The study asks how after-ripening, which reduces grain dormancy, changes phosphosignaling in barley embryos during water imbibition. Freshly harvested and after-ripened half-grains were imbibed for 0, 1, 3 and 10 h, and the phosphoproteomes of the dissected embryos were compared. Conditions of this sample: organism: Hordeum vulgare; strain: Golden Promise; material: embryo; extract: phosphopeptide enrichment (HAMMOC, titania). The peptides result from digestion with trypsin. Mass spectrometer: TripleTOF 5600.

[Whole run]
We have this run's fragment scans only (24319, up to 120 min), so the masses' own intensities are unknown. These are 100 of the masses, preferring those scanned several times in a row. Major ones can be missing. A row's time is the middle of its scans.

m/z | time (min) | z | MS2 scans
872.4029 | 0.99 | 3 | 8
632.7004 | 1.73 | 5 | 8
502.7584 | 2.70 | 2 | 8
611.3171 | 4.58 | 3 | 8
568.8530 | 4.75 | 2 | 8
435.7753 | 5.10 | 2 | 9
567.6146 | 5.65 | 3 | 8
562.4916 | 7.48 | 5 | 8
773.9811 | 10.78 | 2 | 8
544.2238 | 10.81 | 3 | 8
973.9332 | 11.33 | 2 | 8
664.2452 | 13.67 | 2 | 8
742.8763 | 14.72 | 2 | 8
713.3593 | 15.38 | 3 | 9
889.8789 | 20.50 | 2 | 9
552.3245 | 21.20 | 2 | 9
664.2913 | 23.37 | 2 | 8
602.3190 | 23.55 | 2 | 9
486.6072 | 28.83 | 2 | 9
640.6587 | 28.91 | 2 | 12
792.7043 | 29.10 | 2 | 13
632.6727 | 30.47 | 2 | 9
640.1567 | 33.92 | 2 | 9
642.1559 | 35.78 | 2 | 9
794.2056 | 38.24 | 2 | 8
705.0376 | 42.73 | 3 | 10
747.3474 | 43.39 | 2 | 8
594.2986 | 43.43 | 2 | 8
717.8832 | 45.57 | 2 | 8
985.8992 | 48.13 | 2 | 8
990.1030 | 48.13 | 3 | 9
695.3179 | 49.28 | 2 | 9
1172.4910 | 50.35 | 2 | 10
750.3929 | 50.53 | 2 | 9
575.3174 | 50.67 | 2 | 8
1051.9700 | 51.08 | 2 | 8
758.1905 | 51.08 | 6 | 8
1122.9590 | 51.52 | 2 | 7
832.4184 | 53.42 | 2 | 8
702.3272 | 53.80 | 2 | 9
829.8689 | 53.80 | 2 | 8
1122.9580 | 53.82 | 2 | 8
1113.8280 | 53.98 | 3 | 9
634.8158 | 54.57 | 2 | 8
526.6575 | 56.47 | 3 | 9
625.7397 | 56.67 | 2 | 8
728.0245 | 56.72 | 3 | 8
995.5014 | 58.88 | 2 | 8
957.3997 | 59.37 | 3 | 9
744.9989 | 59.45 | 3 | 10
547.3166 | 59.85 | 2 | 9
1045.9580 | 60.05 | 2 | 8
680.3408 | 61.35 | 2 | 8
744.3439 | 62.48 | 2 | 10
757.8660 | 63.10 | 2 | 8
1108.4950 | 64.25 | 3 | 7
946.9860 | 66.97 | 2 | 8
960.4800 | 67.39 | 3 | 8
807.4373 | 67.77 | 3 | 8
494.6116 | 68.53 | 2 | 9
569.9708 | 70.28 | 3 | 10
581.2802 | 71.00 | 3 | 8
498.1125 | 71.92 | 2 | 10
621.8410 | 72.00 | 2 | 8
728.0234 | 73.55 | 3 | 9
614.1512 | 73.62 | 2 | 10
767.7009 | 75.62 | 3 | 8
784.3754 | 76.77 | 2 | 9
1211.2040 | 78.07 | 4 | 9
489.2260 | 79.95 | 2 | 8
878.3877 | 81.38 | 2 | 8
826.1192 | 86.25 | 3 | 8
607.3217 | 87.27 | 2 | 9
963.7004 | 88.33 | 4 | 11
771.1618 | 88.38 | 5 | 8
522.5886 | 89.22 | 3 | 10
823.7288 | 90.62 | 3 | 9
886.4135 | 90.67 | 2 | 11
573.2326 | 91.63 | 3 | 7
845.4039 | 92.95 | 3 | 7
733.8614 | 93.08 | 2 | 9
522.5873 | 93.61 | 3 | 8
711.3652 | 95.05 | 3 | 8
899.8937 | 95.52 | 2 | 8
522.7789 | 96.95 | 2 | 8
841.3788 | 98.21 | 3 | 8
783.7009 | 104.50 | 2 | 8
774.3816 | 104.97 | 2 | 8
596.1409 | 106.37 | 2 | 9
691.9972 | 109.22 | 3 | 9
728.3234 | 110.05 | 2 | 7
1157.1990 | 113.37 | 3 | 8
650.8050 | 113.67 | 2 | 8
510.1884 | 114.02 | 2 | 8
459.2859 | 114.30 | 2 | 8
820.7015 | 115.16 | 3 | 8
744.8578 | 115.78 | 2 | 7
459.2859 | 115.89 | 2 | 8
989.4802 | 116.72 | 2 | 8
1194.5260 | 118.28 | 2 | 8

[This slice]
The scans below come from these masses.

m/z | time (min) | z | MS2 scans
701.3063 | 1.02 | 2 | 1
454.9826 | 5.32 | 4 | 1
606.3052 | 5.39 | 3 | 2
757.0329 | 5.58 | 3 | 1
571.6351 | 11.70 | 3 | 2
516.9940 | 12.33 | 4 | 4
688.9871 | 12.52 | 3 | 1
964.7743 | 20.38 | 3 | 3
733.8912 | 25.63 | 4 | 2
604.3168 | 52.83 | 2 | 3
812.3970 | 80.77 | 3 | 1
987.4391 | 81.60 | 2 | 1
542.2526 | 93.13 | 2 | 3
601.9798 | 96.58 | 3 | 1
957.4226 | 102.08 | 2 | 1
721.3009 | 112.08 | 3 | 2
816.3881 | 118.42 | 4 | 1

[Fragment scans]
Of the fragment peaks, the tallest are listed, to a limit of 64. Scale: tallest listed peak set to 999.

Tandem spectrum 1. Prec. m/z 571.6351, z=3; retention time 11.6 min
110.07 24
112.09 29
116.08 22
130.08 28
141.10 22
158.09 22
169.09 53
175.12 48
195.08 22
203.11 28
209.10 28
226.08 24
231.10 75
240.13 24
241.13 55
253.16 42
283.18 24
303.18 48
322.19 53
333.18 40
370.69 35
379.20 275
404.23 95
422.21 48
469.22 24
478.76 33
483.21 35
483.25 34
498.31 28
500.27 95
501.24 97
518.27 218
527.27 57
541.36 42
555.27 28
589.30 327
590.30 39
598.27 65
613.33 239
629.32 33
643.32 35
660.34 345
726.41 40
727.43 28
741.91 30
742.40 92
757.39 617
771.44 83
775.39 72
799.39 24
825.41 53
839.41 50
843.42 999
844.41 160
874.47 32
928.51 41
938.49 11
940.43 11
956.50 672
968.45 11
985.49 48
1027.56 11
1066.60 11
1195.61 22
Assigned peaks: y1+ = 175.12, y3+ = 303.18, y4+ = 404.23, y5+ = 518.27, y6+ = 589.30, y7+ = 660.34, y8+ = 757.39, y8++ = 379.20, y10+ = 985.49, y14++ = 741.91, b2+ = 231.10, b4+ = 500.27, b5+ = 629.32, b7+ = 843.42, b7++ = 422.21, b8+ = 956.50, b8++ = 478.76, b9++ = 527.27, y1-NH3+ = 158.09, y5-NH3+ = 501.24, y7-NH3+ = 643.32, y8-NH3++ = 370.69, y12-H2O+ = 1195.61, b4-NH3+ = 483.25, b7-H2O+ = 825.41, b8-H2O+ = 938.49, a2+ = 203.11, a8+ = 928.51, int. PA-CO = 141.10, int. PA = 169.09, int. PAA = 240.13
Likeliest peptide: TEIREVDLPAANTGAR
Chance of being right: 99%

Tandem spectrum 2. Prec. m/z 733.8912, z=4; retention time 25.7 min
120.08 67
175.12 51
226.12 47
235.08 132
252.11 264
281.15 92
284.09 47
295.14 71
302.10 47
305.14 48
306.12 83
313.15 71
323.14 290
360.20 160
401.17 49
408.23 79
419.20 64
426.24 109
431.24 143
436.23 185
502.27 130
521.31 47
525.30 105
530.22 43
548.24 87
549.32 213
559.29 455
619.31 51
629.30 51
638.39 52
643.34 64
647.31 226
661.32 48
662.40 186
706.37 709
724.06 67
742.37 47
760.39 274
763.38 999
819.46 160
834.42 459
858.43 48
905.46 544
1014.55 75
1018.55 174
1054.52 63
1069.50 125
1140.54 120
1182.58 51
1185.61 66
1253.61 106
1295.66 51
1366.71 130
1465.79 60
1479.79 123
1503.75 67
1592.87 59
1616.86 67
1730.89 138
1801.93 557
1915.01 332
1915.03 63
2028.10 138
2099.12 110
Assigned peaks: y1+ = 175.12, y3+ = 360.20, y4+ = 431.24, y5+ = 502.27, y6+ = 559.29, y7+ = 706.37, y8+ = 763.38, y9+ = 834.42, y10+ = 905.46, y11+ = 1018.55, b2+ = 252.11, b3+ = 323.14, b4+ = 436.23, b5+ = 549.32, b6+ = 662.40, b14+ = 1503.75, b15+ = 1616.86, b16+ = 1730.89, b17+ = 1801.93, b18+ = 1915.01, b19+ = 2028.10, b19++ = 1014.55, b20+ = 2099.12, b21+++ = 724.06, y13-NH3+ = 1185.61, b2-NH3+ = 235.08, b3-NH3+ = 306.12, b4-NH3+ = 419.20, immonium F = 120.08
Likeliest peptide: NHAIILPDADRDATLNALIAAGFGAAGQR
Chance of being right: 99%

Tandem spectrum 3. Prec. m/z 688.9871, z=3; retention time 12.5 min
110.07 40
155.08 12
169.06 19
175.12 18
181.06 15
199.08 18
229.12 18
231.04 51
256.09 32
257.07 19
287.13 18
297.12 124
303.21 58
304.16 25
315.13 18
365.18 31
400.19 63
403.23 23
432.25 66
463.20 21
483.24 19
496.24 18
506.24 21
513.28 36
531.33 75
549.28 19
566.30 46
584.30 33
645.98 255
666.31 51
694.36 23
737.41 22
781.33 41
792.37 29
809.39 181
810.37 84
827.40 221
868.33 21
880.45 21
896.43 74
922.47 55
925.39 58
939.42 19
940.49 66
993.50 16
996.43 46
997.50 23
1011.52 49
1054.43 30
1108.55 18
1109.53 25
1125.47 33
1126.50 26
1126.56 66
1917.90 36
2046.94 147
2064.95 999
Assigned peaks: y2+ = 303.21, y3+ = 432.25, y4+ = 531.33, y6+ = 1054.43, y7+ = 1125.47, y14+++ = 645.98, b3+ = 315.13, b7+ = 827.40, b8+ = 940.49, b9+ = 1011.52, y14-H2O+ = 1917.90, b2-H2O+ = 169.06, b3-H2O+ = 297.12, b5-H2O+ = 566.30, b6-H2O+ = 694.36, b7-H2O+ = 809.39, b7-NH3+ = 810.37, b8-H2O+ = 922.47, b10-NH3+ = 1109.53, p+ = 2064.95, int. RQD = 400.19, int. LRQD = 513.28
Likeliest peptide: EGQLRQDLADC(+305.07)VERK
Chance of being right: 90%

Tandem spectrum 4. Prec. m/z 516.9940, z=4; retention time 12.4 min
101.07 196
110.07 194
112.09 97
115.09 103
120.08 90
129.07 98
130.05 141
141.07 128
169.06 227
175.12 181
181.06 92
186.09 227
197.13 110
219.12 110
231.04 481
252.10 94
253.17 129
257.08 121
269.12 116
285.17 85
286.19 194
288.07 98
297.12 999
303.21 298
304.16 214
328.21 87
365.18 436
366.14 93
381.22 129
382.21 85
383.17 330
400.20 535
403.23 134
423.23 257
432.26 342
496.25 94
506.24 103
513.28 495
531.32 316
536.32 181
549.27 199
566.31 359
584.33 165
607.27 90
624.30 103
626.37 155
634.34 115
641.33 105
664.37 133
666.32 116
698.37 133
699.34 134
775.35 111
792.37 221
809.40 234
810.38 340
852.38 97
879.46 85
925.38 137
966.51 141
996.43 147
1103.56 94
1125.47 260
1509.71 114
Assigned peaks: y2+ = 303.21, y3+ = 432.26, y4+ = 531.32, y7+ = 1125.47, b5+ = 584.33, y2-NH3+ = 286.19, b2-H2O+ = 169.06, b3-H2O+ = 297.12, b5-H2O+ = 566.31, b7-H2O+ = 809.40, b7-NH3+ = 810.38, int. RQD = 400.20, int. LRQD = 513.28, immonium Q = 101.07, immonium R-NH3 = 112.09
Likeliest peptide: EGQLRQDLADC(+305.07)VERK
Chance of being right: 30%

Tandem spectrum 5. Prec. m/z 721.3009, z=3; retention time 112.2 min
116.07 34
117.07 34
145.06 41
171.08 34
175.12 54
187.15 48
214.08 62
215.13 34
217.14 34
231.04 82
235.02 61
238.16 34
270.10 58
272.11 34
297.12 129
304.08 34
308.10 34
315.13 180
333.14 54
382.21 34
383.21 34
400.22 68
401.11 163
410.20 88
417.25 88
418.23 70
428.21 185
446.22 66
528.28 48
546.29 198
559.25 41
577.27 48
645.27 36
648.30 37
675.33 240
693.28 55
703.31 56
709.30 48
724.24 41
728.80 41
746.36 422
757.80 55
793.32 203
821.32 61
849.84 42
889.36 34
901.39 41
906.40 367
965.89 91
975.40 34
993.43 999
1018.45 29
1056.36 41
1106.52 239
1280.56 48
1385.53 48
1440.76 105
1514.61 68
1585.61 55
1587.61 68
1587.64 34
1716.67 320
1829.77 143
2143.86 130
Assigned peaks: y1+ = 175.12, y3+ = 417.25, y4+ = 546.29, y5+ = 675.33, y6+ = 746.36, y7+ = 906.40, y8+ = 993.43, y9+ = 1106.52, y10+ = 1514.61, y10++ = 757.80, y11+ = 1585.61, y11++ = 793.32, y12+ = 1716.67, y13+ = 1829.77, y14++ = 965.89, b2+ = 145.06, b4+ = 333.14, b5+ = 446.22, b6+ = 577.27, b7+ = 648.30, b8+ = 1056.36, y3-NH3+ = 400.22, y4-H2O+ = 528.28, y7-NH3+ = 889.36, y8-H2O+ = 975.40, y12-H2O++ = 849.84, b3-H2O+ = 214.08, b4-H2O+ = 315.13, b5-H2O+ = 428.21, b6-H2O+ = 559.25, a2+ = 117.07, a5+ = 418.23, int. IMAC(+305.07) = 724.24
Likeliest peptide: SGSTIMAC(+305.07)ISC(+57.02)AEELER
Chance of being right: 90%

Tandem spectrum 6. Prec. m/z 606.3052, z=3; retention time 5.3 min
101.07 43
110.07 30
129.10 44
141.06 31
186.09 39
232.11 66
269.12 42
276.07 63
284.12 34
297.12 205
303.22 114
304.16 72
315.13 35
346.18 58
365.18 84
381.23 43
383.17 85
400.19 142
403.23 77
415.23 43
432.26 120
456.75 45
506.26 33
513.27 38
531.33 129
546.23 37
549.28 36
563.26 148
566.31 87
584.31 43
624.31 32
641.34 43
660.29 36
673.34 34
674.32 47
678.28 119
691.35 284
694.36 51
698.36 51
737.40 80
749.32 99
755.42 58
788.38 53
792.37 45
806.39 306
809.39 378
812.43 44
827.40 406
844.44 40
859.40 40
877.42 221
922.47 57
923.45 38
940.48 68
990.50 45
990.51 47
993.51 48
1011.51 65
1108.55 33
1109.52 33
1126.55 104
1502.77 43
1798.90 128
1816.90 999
Compared with scan 3, this peptide measures about 248.05 Da lighter. The peaks in common include scan 3's b3+, b7+, b8+, b9+, y2+, y3+ and y4+. Moved by the same mass: that scan's y6+ to 806.39, y7+ to 877.42.
Assigned peaks: y2+ = 303.22, y3+ = 432.26, y4+ = 531.33, y5+ = 691.35, y5++ = 346.18, y6+ = 806.39, y7+ = 877.42, y8+ = 990.50, y12+ = 1502.77, y14++ = 844.44, b3+ = 315.13, b5+ = 584.31, b7+ = 827.40, b8+ = 940.48, b9+ = 1011.51, b9++ = 506.26, b10+ = 1126.55, y3-NH3+ = 415.23, y5-H2O+ = 673.34, y5-NH3+ = 674.32, y6-H2O+ = 788.38, y7-H2O+ = 859.40, b3-H2O+ = 297.12, b5-H2O+ = 566.31, b6-H2O+ = 694.36, b7-H2O+ = 809.39, b8-H2O+ = 922.47, b8-NH3+ = 923.45, b9-H2O+ = 993.51, b10-H2O+ = 1108.55, b10-NH3+ = 1109.52, p+ = 1816.90, int. GQ = 186.09, int. RQD = 400.19, immonium Q = 101.07
Likeliest peptide: EGQLRQDLADC(+57.02)VERK
Chance of being right: 99%

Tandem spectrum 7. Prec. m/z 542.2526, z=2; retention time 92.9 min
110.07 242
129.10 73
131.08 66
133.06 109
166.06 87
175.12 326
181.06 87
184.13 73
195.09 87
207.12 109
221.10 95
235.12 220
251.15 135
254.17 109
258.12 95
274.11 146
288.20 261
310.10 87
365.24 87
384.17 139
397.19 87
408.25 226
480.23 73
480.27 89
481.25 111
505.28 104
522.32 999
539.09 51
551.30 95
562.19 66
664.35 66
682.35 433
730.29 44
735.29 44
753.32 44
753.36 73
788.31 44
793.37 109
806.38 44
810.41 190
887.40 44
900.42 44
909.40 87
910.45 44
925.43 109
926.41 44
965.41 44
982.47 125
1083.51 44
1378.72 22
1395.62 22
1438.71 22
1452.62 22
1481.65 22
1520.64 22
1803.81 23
Assigned peaks: y1+ = 175.12, y2+ = 288.20, y4+ = 522.32, y5+ = 682.35, y6+ = 810.41, y7+ = 925.43, y8+ = 982.47, b3+ = 274.11, b5+ = 562.19, b8+ = 909.40, y4-NH3+ = 505.28, y6-NH3+ = 793.37, y6-NH3++ = 397.19, y8-NH3+ = 965.41, a2+ = 131.08, p+ = 1083.51, immonium H = 110.07
Likeliest peptide: TGDQC(+57.02)PHLR
Chance of being right: 99%

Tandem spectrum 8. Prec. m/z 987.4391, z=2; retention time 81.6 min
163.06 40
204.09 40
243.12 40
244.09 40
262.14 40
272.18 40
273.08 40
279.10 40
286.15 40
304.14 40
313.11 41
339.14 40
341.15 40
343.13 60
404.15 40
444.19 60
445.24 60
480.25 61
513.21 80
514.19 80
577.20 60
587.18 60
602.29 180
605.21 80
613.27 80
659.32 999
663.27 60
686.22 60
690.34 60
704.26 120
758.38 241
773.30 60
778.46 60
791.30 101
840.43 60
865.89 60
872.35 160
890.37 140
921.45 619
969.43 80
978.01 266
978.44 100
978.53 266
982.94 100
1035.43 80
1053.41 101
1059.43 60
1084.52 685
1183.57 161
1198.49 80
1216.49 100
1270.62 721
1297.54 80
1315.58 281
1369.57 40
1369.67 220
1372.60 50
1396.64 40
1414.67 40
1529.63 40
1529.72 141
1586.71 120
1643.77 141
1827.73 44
Assigned peaks: y5+ = 602.29, y6+ = 659.32, y7+ = 758.38, y8+ = 921.45, y9+ = 1084.52, y10+ = 1183.57, y11+ = 1270.62, y12+ = 1369.67, y13+ = 1529.72, y14+ = 1586.71, y15+ = 1643.77, y16++ = 865.89, b3+ = 244.09, b7+ = 605.21, b8+ = 704.26, b9+ = 791.30, b10+ = 890.37, b11+ = 1053.41, b12+ = 1216.49, b13+ = 1315.58, b14+ = 1372.60, b18+ = 1827.73, b4-H2O+ = 313.11, b7-H2O+ = 587.18, b9-H2O+ = 773.30, b10-H2O+ = 872.35, b11-H2O+ = 1035.43, b12-H2O+ = 1198.49, b13-H2O+ = 1297.54, p-H2O++ = 978.44
Likeliest peptide: DGASGGC(+57.02)VSVYYVGPDGWK
Chance of being right: 99%

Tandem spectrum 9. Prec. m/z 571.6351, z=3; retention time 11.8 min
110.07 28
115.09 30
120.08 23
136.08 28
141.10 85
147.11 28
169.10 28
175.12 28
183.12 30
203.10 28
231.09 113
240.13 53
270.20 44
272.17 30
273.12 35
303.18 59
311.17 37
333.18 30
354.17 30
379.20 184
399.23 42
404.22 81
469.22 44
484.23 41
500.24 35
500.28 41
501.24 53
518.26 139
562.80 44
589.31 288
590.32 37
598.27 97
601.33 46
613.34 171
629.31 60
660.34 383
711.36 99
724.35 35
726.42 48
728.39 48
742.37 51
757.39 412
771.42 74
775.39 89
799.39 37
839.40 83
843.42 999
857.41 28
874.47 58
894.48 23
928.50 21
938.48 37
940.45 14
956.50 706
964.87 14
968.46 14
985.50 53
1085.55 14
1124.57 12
The same precursor as scan 1 and at about the same time. Recurring here: that scan's y3+, y4+, y5+, y6+, y7+, y8+, y8++ and y10+.
Assigned peaks: y1+ = 175.12, y3+ = 303.18, y4+ = 404.22, y5+ = 518.26, y6+ = 589.31, y7+ = 660.34, y8+ = 757.39, y8++ = 379.20, y10+ = 985.50, b2+ = 231.09, b4+ = 500.28, b5+ = 629.31, b6+ = 728.39, b7+ = 843.42, b8+ = 956.50, b10++ = 562.80, y5-NH3+ = 501.24, y10-NH3+ = 968.46, b6-NH3+ = 711.36, b8-H2O+ = 938.48, a2+ = 203.10, a8+ = 928.50, int. PA-CO = 141.10, int. PA = 169.10, int. PAA = 240.13, int. NTG = 273.12, int. EIR = 399.23, int. REVD = 500.24
Likeliest peptide: TEIREVDLPAANTGAR
Chance of being right: 99%

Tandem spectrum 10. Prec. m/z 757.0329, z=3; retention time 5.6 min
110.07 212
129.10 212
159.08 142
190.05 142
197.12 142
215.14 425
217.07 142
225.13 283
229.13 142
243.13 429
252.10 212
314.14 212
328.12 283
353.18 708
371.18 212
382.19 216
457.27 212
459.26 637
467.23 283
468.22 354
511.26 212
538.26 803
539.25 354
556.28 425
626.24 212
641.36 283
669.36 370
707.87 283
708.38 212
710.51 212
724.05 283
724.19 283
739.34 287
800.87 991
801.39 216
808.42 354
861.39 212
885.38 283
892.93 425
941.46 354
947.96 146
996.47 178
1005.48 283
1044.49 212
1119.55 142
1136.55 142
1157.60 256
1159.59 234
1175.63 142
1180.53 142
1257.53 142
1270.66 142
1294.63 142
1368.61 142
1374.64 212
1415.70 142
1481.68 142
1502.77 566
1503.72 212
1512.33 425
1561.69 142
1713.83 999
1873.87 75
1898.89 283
Assigned peaks: y4+ = 459.26, y6+ = 739.34, y14++ = 800.87, y15+ = 1713.83, y16++ = 892.93, y17+ = 1898.89, b5+ = 556.28, b6+ = 669.36, b13+ = 1374.64, y6-H3PO4+ = 641.36, y12-NH3+ = 1368.61, y14-H3PO4+ = 1502.77, y15-H3PO4++ = 808.42, b3-H2O+ = 353.18, b4-NH3+ = 468.22, b5-H2O+ = 538.26, a2+ = 215.14, int. QNA = 314.14
Likeliest peptide: ELQNALSQQSSSTRLS(+79.97)PQSK
Chance of being right: 90%

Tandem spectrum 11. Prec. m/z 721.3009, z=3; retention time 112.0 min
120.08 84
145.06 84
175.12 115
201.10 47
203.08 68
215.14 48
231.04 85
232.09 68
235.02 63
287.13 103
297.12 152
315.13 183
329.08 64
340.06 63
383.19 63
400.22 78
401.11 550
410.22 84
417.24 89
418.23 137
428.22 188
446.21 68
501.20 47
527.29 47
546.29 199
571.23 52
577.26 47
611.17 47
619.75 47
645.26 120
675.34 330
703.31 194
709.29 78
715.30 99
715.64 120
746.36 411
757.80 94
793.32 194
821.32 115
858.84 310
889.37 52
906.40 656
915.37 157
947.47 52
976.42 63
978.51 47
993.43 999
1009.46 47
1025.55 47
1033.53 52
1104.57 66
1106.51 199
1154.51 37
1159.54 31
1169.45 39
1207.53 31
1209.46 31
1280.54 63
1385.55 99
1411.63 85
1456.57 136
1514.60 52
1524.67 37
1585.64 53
Same precursor as scan 5 and at about the same time. Recurring here: scan 5's y6+, y7+, y8+, y9+, y10+, y10++, y11+ and y11++.
Assigned peaks: y1+ = 175.12, y3+ = 417.24, y4+ = 546.29, y5+ = 675.34, y6+ = 746.36, y7+ = 906.40, y8+ = 993.43, y9+ = 1106.51, y10+ = 1514.60, y10++ = 757.80, y11+ = 1585.64, y11++ = 793.32, y12++ = 858.84, y13++ = 915.37, b2+ = 145.06, b3+ = 232.09, b6+ = 577.26, b9+ = 1169.45, y2-NH3+ = 287.13, y3-NH3+ = 400.22, y7-NH3+ = 889.37, y8-NH3+ = 976.42, b4-H2O+ = 315.13, b5-H2O+ = 428.22, p-H2O+++ = 715.30, int. TI = 215.14
Likeliest peptide: SGSTIMAC(+305.07)ISC(+57.02)AEELER
Chance of being right: 90%

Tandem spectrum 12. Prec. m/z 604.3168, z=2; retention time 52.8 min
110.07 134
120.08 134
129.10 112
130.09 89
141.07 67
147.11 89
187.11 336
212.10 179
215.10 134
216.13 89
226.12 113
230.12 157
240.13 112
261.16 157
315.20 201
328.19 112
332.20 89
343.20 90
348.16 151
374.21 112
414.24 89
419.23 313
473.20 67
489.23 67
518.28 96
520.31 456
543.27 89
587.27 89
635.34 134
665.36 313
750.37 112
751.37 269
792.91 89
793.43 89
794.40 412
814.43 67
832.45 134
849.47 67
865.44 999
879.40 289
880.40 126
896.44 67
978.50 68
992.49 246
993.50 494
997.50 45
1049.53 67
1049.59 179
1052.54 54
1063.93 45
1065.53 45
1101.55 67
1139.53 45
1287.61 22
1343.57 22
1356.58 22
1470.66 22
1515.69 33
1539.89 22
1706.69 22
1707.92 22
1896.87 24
Assigned peaks: y1+ = 147.11, y3+ = 332.20, y4+ = 419.23, y6+ = 665.36, y7+ = 794.40, y8+ = 865.44, b3+ = 230.12, b4+ = 343.20, b5+ = 414.24, b6+ = 543.27, y1-H2O+ = 129.10, b3-H2O+ = 212.10, a4+ = 315.20, int. AEF = 348.16
Likeliest peptide: ASAIAEFVSANK
Chance of being right: 99%

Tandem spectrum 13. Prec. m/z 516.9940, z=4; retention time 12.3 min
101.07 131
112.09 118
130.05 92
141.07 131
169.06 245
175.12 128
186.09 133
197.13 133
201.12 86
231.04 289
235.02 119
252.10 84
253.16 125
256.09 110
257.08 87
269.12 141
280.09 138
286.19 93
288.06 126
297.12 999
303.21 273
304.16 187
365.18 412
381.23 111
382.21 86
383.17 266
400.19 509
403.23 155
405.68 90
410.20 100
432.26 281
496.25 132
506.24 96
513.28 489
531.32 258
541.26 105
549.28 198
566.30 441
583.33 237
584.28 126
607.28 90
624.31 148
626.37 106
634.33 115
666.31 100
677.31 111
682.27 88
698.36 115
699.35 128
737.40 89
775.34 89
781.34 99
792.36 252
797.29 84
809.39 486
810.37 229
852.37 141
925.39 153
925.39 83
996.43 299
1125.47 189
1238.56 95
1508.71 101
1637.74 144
The same neutral mass as scan 3, at another charge and at about the same time. Shared peaks include scan 3's y2+, y3+, y4+ and y7+.
Assigned peaks: y2+ = 303.21, y3+ = 432.26, y4+ = 531.32, y7+ = 1125.47, y8+ = 1238.56, y11+ = 1637.74, y12+++ = 584.28, y2-NH3+ = 286.19, b2-H2O+ = 169.06, b3-H2O+ = 297.12, b4-H2O+ = 410.20, b5-H2O+ = 566.30, b7-H2O+ = 809.39, b7-NH3+ = 810.37, int. RQD = 400.19, int. LRQD = 513.28, immonium Q = 101.07, immonium R-NH3 = 112.09
Likeliest peptide: EGQLRQDLADC(+305.07)VERK
Chance of being right: 65%

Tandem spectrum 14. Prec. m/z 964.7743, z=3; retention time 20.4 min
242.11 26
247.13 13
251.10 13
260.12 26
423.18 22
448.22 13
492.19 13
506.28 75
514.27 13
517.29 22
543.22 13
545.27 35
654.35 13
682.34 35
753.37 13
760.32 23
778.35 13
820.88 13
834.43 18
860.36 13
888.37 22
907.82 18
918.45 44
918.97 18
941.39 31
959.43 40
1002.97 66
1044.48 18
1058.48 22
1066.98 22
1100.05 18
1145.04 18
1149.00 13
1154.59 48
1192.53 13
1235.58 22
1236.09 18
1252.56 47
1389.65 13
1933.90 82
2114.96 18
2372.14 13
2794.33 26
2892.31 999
Assigned peaks: y4+ = 506.28, y9+ = 1058.48, y11+ = 1252.56, y12+ = 1389.65, y18+ = 1933.90, y19++ = 1002.97, y20++ = 1066.98, y23++ = 1235.58, b3+ = 260.12, b4+ = 423.18, b7+ = 760.32, b8+ = 888.37, b9+ = 959.43, b16++ = 820.88, y11-H3PO4+ = 1154.59, y16-H3PO4++ = 834.43, y18-H3PO4++ = 918.45, y23-H3PO4+ = 2372.14, b3-H2O+ = 242.11, b9-H2O+ = 941.39, b21-H2O+ = 2114.96, b23-H3PO4++ = 1145.04, p+ = 2892.31
Likeliest peptide: TSAYSSYQAPAPAAHHPPAQVSS(+79.97)PSFR
Chance of being right: 75%
Close rivals: TSAYSSYQAPAPAAHHPPAQVS(+79.97)SPSFR 10%
The site of the modification is ambiguous.

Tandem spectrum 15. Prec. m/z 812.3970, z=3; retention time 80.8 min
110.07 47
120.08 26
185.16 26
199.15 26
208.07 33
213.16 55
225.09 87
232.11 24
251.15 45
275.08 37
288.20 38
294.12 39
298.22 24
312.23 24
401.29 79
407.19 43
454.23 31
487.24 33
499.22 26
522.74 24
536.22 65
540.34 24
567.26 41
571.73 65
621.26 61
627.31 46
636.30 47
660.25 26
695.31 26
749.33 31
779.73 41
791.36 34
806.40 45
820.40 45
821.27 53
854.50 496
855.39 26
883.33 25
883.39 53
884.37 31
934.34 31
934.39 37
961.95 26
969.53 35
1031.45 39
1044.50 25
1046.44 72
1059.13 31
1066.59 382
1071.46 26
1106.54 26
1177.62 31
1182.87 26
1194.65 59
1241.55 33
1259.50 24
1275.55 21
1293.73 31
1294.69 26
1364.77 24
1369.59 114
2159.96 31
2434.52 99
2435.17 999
Assigned peaks: y2+ = 288.20, y3+ = 401.29, y8+ = 854.50, y9+ = 969.53, y10+ = 1066.59, y11+ = 1194.65, y12+ = 1293.73, y13+ = 1364.77, b7+ = 821.27, b9++ = 536.22, b10++ = 571.73, b11+ = 1241.55, b11++ = 621.26, b12+ = 1369.59, y11-NH3+ = 1177.62, b3-H3PO4+ = 294.12, b10-H3PO4+ = 1044.50, b10-H3PO4++ = 522.74, b12-H3PO4++ = 636.30, p-H3PO4+++ = 779.73, p-H2O+++ = 806.40, p+ = 2435.17, int. PVAAD = 454.23
Likeliest peptide: SHS(+79.97)ISNDLHAVQPDPVAADILR
Chance of being right: 55%
Close rivals: SHSIS(+79.97)NDLHAVQPDPVAADILR 25%; S(+79.97)HSISNDLHAVQPDPVAADILR 10%
The site of the modification is ambiguous.

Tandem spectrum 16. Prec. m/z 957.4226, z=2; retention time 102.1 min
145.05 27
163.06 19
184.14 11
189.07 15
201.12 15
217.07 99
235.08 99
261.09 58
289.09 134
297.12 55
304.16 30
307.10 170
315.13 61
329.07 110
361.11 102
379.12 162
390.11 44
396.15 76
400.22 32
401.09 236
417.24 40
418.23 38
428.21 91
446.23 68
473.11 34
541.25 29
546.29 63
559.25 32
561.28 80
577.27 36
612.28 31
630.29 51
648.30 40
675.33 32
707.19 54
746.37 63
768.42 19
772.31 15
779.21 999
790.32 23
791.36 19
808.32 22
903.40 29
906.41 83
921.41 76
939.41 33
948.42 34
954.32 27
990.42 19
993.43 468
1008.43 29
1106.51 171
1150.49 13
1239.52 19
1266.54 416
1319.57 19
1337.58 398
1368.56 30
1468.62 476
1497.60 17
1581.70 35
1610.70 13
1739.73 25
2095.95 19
Against scan 5, the neutral mass is about 248.05 Da lighter. The peaks in common include that scan's b7+, y3+, y4+, y5+, y6+, y7+, y8+ and y9+. Shifted by that mass: scan 5's b8+ to 808.32, y10+ to 1266.54, y11+ to 1337.58, y12+ to 1468.62, y13+ to 1581.70.
Assigned peaks: y2+ = 304.16, y3+ = 417.24, y4+ = 546.29, y5+ = 675.33, y6+ = 746.37, y7+ = 906.41, y8+ = 993.43, y9+ = 1106.51, y10+ = 1266.54, y11+ = 1337.58, y12+ = 1468.62, y13+ = 1581.70, y13++ = 791.36, b5+ = 446.23, b6+ = 577.27, b7+ = 648.30, b8+ = 808.32, b9+ = 921.41, b10+ = 1008.43, b12+ = 1239.52, b13+ = 1368.56, b14+ = 1497.60, b15+ = 1610.70, b16+ = 1739.73, y3-NH3+ = 400.22, y11-H2O+ = 1319.57, b4-H2O+ = 315.13, b5-H2O+ = 428.21, b6-H2O+ = 559.25, b7-H2O+ = 630.29, b8-H2O+ = 790.32, b9-H2O+ = 903.40, b10-H2O+ = 990.42, a5+ = 418.23, p-H2O++ = 948.42, int. IS = 201.12
Likeliest peptide: SGSTIMAC(+57.02)ISC(+57.02)AEELER
Chance of being right: 99%

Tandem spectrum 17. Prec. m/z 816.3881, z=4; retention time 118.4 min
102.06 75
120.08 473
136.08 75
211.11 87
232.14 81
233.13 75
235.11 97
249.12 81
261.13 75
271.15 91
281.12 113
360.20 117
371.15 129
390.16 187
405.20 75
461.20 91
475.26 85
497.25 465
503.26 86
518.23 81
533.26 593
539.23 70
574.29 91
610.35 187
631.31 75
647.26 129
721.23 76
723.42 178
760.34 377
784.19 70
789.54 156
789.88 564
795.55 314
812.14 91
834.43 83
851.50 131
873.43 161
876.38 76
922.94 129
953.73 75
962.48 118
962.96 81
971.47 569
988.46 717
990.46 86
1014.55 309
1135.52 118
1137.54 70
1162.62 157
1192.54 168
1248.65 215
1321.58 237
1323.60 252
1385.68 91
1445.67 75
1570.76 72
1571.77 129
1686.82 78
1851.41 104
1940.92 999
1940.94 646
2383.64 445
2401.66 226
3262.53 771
Assigned peaks: y2+ = 232.14, y3+ = 360.20, y4+ = 497.25, y5+ = 610.35, y6+ = 723.42, y7+ = 851.50, y8+ = 1014.55, y10+ = 1248.65, y17+ = 1940.94, y20++ = 1137.54, b5+ = 574.29, b6+ = 631.31, b7+ = 760.34, b8+ = 873.43, b9+ = 988.46, b10+ = 1135.52, b11+ = 1192.54, b12+ = 1321.58, int. PGTN(+0.98) = 371.15, int. PYEA = 461.20, int. PYEAGE = 647.26, immonium E = 102.06, immonium F = 120.08
Likeliest peptide: LPYEAGEIDFGEPGTN(+0.98)GQHSFYQLIHQGR as its M+1 isotope
Chance of being right: 55%
Close rivals: LPYEAGEIDFGEPGTNGQ(+0.98)HSFYQLIHQGR as its M+1 isotope 35%

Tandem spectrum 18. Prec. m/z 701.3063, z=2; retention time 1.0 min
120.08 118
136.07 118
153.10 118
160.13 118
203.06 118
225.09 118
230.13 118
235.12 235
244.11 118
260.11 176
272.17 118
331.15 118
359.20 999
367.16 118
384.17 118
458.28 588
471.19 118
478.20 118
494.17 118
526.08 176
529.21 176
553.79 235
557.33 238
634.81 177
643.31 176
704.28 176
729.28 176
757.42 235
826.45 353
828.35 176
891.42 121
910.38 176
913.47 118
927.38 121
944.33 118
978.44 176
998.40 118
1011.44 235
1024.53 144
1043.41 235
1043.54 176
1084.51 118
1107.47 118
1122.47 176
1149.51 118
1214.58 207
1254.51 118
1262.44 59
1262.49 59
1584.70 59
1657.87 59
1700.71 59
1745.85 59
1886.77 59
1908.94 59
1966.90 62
Assigned peaks: y3+ = 359.20, y5+ = 557.33, y7+ = 757.42, y9+ = 1011.44, y11+ = 1254.51, b4+ = 478.20, b8+ = 944.33, b9+ = 1043.41, y8-H3PO4+ = 826.45, y9-H3PO4+ = 913.47, b10-H2O+ = 1122.47, immonium F = 120.08
Likeliest peptide: FNESS(+79.97)AEVVPSR
Chance of being right: 80%
Close rivals: FNES(+79.97)SAEVVPSR 20%
The site of the modification is ambiguous.

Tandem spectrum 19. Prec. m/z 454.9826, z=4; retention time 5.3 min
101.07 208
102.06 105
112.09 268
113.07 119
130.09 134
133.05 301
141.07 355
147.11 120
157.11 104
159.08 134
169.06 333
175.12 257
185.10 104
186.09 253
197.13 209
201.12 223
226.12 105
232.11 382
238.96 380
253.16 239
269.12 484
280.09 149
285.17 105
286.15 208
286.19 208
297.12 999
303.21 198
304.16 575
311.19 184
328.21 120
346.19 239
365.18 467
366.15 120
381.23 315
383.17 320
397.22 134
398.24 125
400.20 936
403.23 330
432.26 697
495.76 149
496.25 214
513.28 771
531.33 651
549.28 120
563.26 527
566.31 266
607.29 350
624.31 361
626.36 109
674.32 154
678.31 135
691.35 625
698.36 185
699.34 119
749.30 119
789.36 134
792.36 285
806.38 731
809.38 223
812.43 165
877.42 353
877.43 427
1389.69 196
The same neutral mass as scan 6, in a different charge state and at about the same time. Shared peaks include that scan's y2+, y3+, y4+, y5+, y5++, y6+ and y7+.
Assigned peaks: y1+ = 147.11, y2+ = 303.21, y3+ = 432.26, y4+ = 531.33, y5+ = 691.35, y5++ = 346.19, y6+ = 806.38, y7+ = 877.42, y8++ = 495.76, y11+ = 1389.69, y5-NH3+ = 674.32, y6-NH3+ = 789.36, b2-H2O+ = 169.06, b3-H2O+ = 297.12, b5-H2O+ = 566.31, b7-H2O+ = 809.38, a2+ = 159.08, int. RQD = 400.20, int. LRQD = 513.28, immonium R-NH3 = 112.09
Likeliest peptide: EGQLRQDLADC(+57.02)VERK
Chance of being right: 90%

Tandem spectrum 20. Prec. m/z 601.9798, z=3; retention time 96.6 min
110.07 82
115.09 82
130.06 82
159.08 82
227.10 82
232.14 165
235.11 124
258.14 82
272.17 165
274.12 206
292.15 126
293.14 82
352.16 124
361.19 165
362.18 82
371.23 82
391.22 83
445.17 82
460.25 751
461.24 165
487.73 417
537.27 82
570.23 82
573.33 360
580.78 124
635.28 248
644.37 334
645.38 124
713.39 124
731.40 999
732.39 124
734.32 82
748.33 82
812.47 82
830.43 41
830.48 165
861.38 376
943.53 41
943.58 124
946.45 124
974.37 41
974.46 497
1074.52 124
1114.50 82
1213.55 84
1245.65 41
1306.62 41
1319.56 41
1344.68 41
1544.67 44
Assigned peaks: y2+ = 232.14, y3+ = 361.19, y4+ = 460.25, y5+ = 573.33, y6+ = 644.37, y7+ = 731.40, y8+ = 830.48, b6+ = 635.28, b8+ = 861.38, b9+ = 974.46, b9++ = 487.73, b10++ = 537.27, b11++ = 580.78, b13+ = 1344.68, y7-H2O+ = 713.39, y8-H2O+ = 812.47, int. SA = 159.08, int. EP = 227.10, int. HVD = 352.16, int. LVSA = 371.23
Likeliest peptide: GPHVDEPELVSALVEGR
Chance of being right: 99%

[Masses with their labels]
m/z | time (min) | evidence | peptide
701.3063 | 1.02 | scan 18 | FNESS(+79.97)AEVVPSR (site uncertain)
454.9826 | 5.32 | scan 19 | EGQLRQDLADC(+57.02)VERK
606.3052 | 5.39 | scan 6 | EGQLRQDLADC(+57.02)VERK
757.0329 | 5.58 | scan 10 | ELQNALSQQSSSTRLS(+79.97)PQSK
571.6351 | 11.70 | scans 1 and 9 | TEIREVDLPAANTGAR
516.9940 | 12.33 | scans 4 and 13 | EGQLRQDLADC(+305.07)VERK (uncertain)
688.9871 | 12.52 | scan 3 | EGQLRQDLADC(+305.07)VERK
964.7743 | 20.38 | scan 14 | TSAYSSYQAPAPAAHHPPAQVSS(+79.97)PSFR (site uncertain)
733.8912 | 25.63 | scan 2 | NHAIILPDADRDATLNALIAAGFGAAGQR
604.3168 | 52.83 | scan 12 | ASAIAEFVSANK
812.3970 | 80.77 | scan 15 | SHS(+79.97)ISNDLHAVQPDPVAADILR (site uncertain)
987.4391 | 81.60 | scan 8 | DGASGGC(+57.02)VSVYYVGPDGWK
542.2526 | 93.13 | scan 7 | TGDQC(+57.02)PHLR
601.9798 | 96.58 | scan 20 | GPHVDEPELVSALVEGR
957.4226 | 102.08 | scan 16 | SGSTIMAC(+57.02)ISC(+57.02)AEELER
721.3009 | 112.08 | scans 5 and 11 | SGSTIMAC(+305.07)ISC(+57.02)AEELER
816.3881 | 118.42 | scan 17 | LPYEAGEIDFGEPGTN(+0.98)GQHSFYQLIHQGR as its M+1 isotope (uncertain)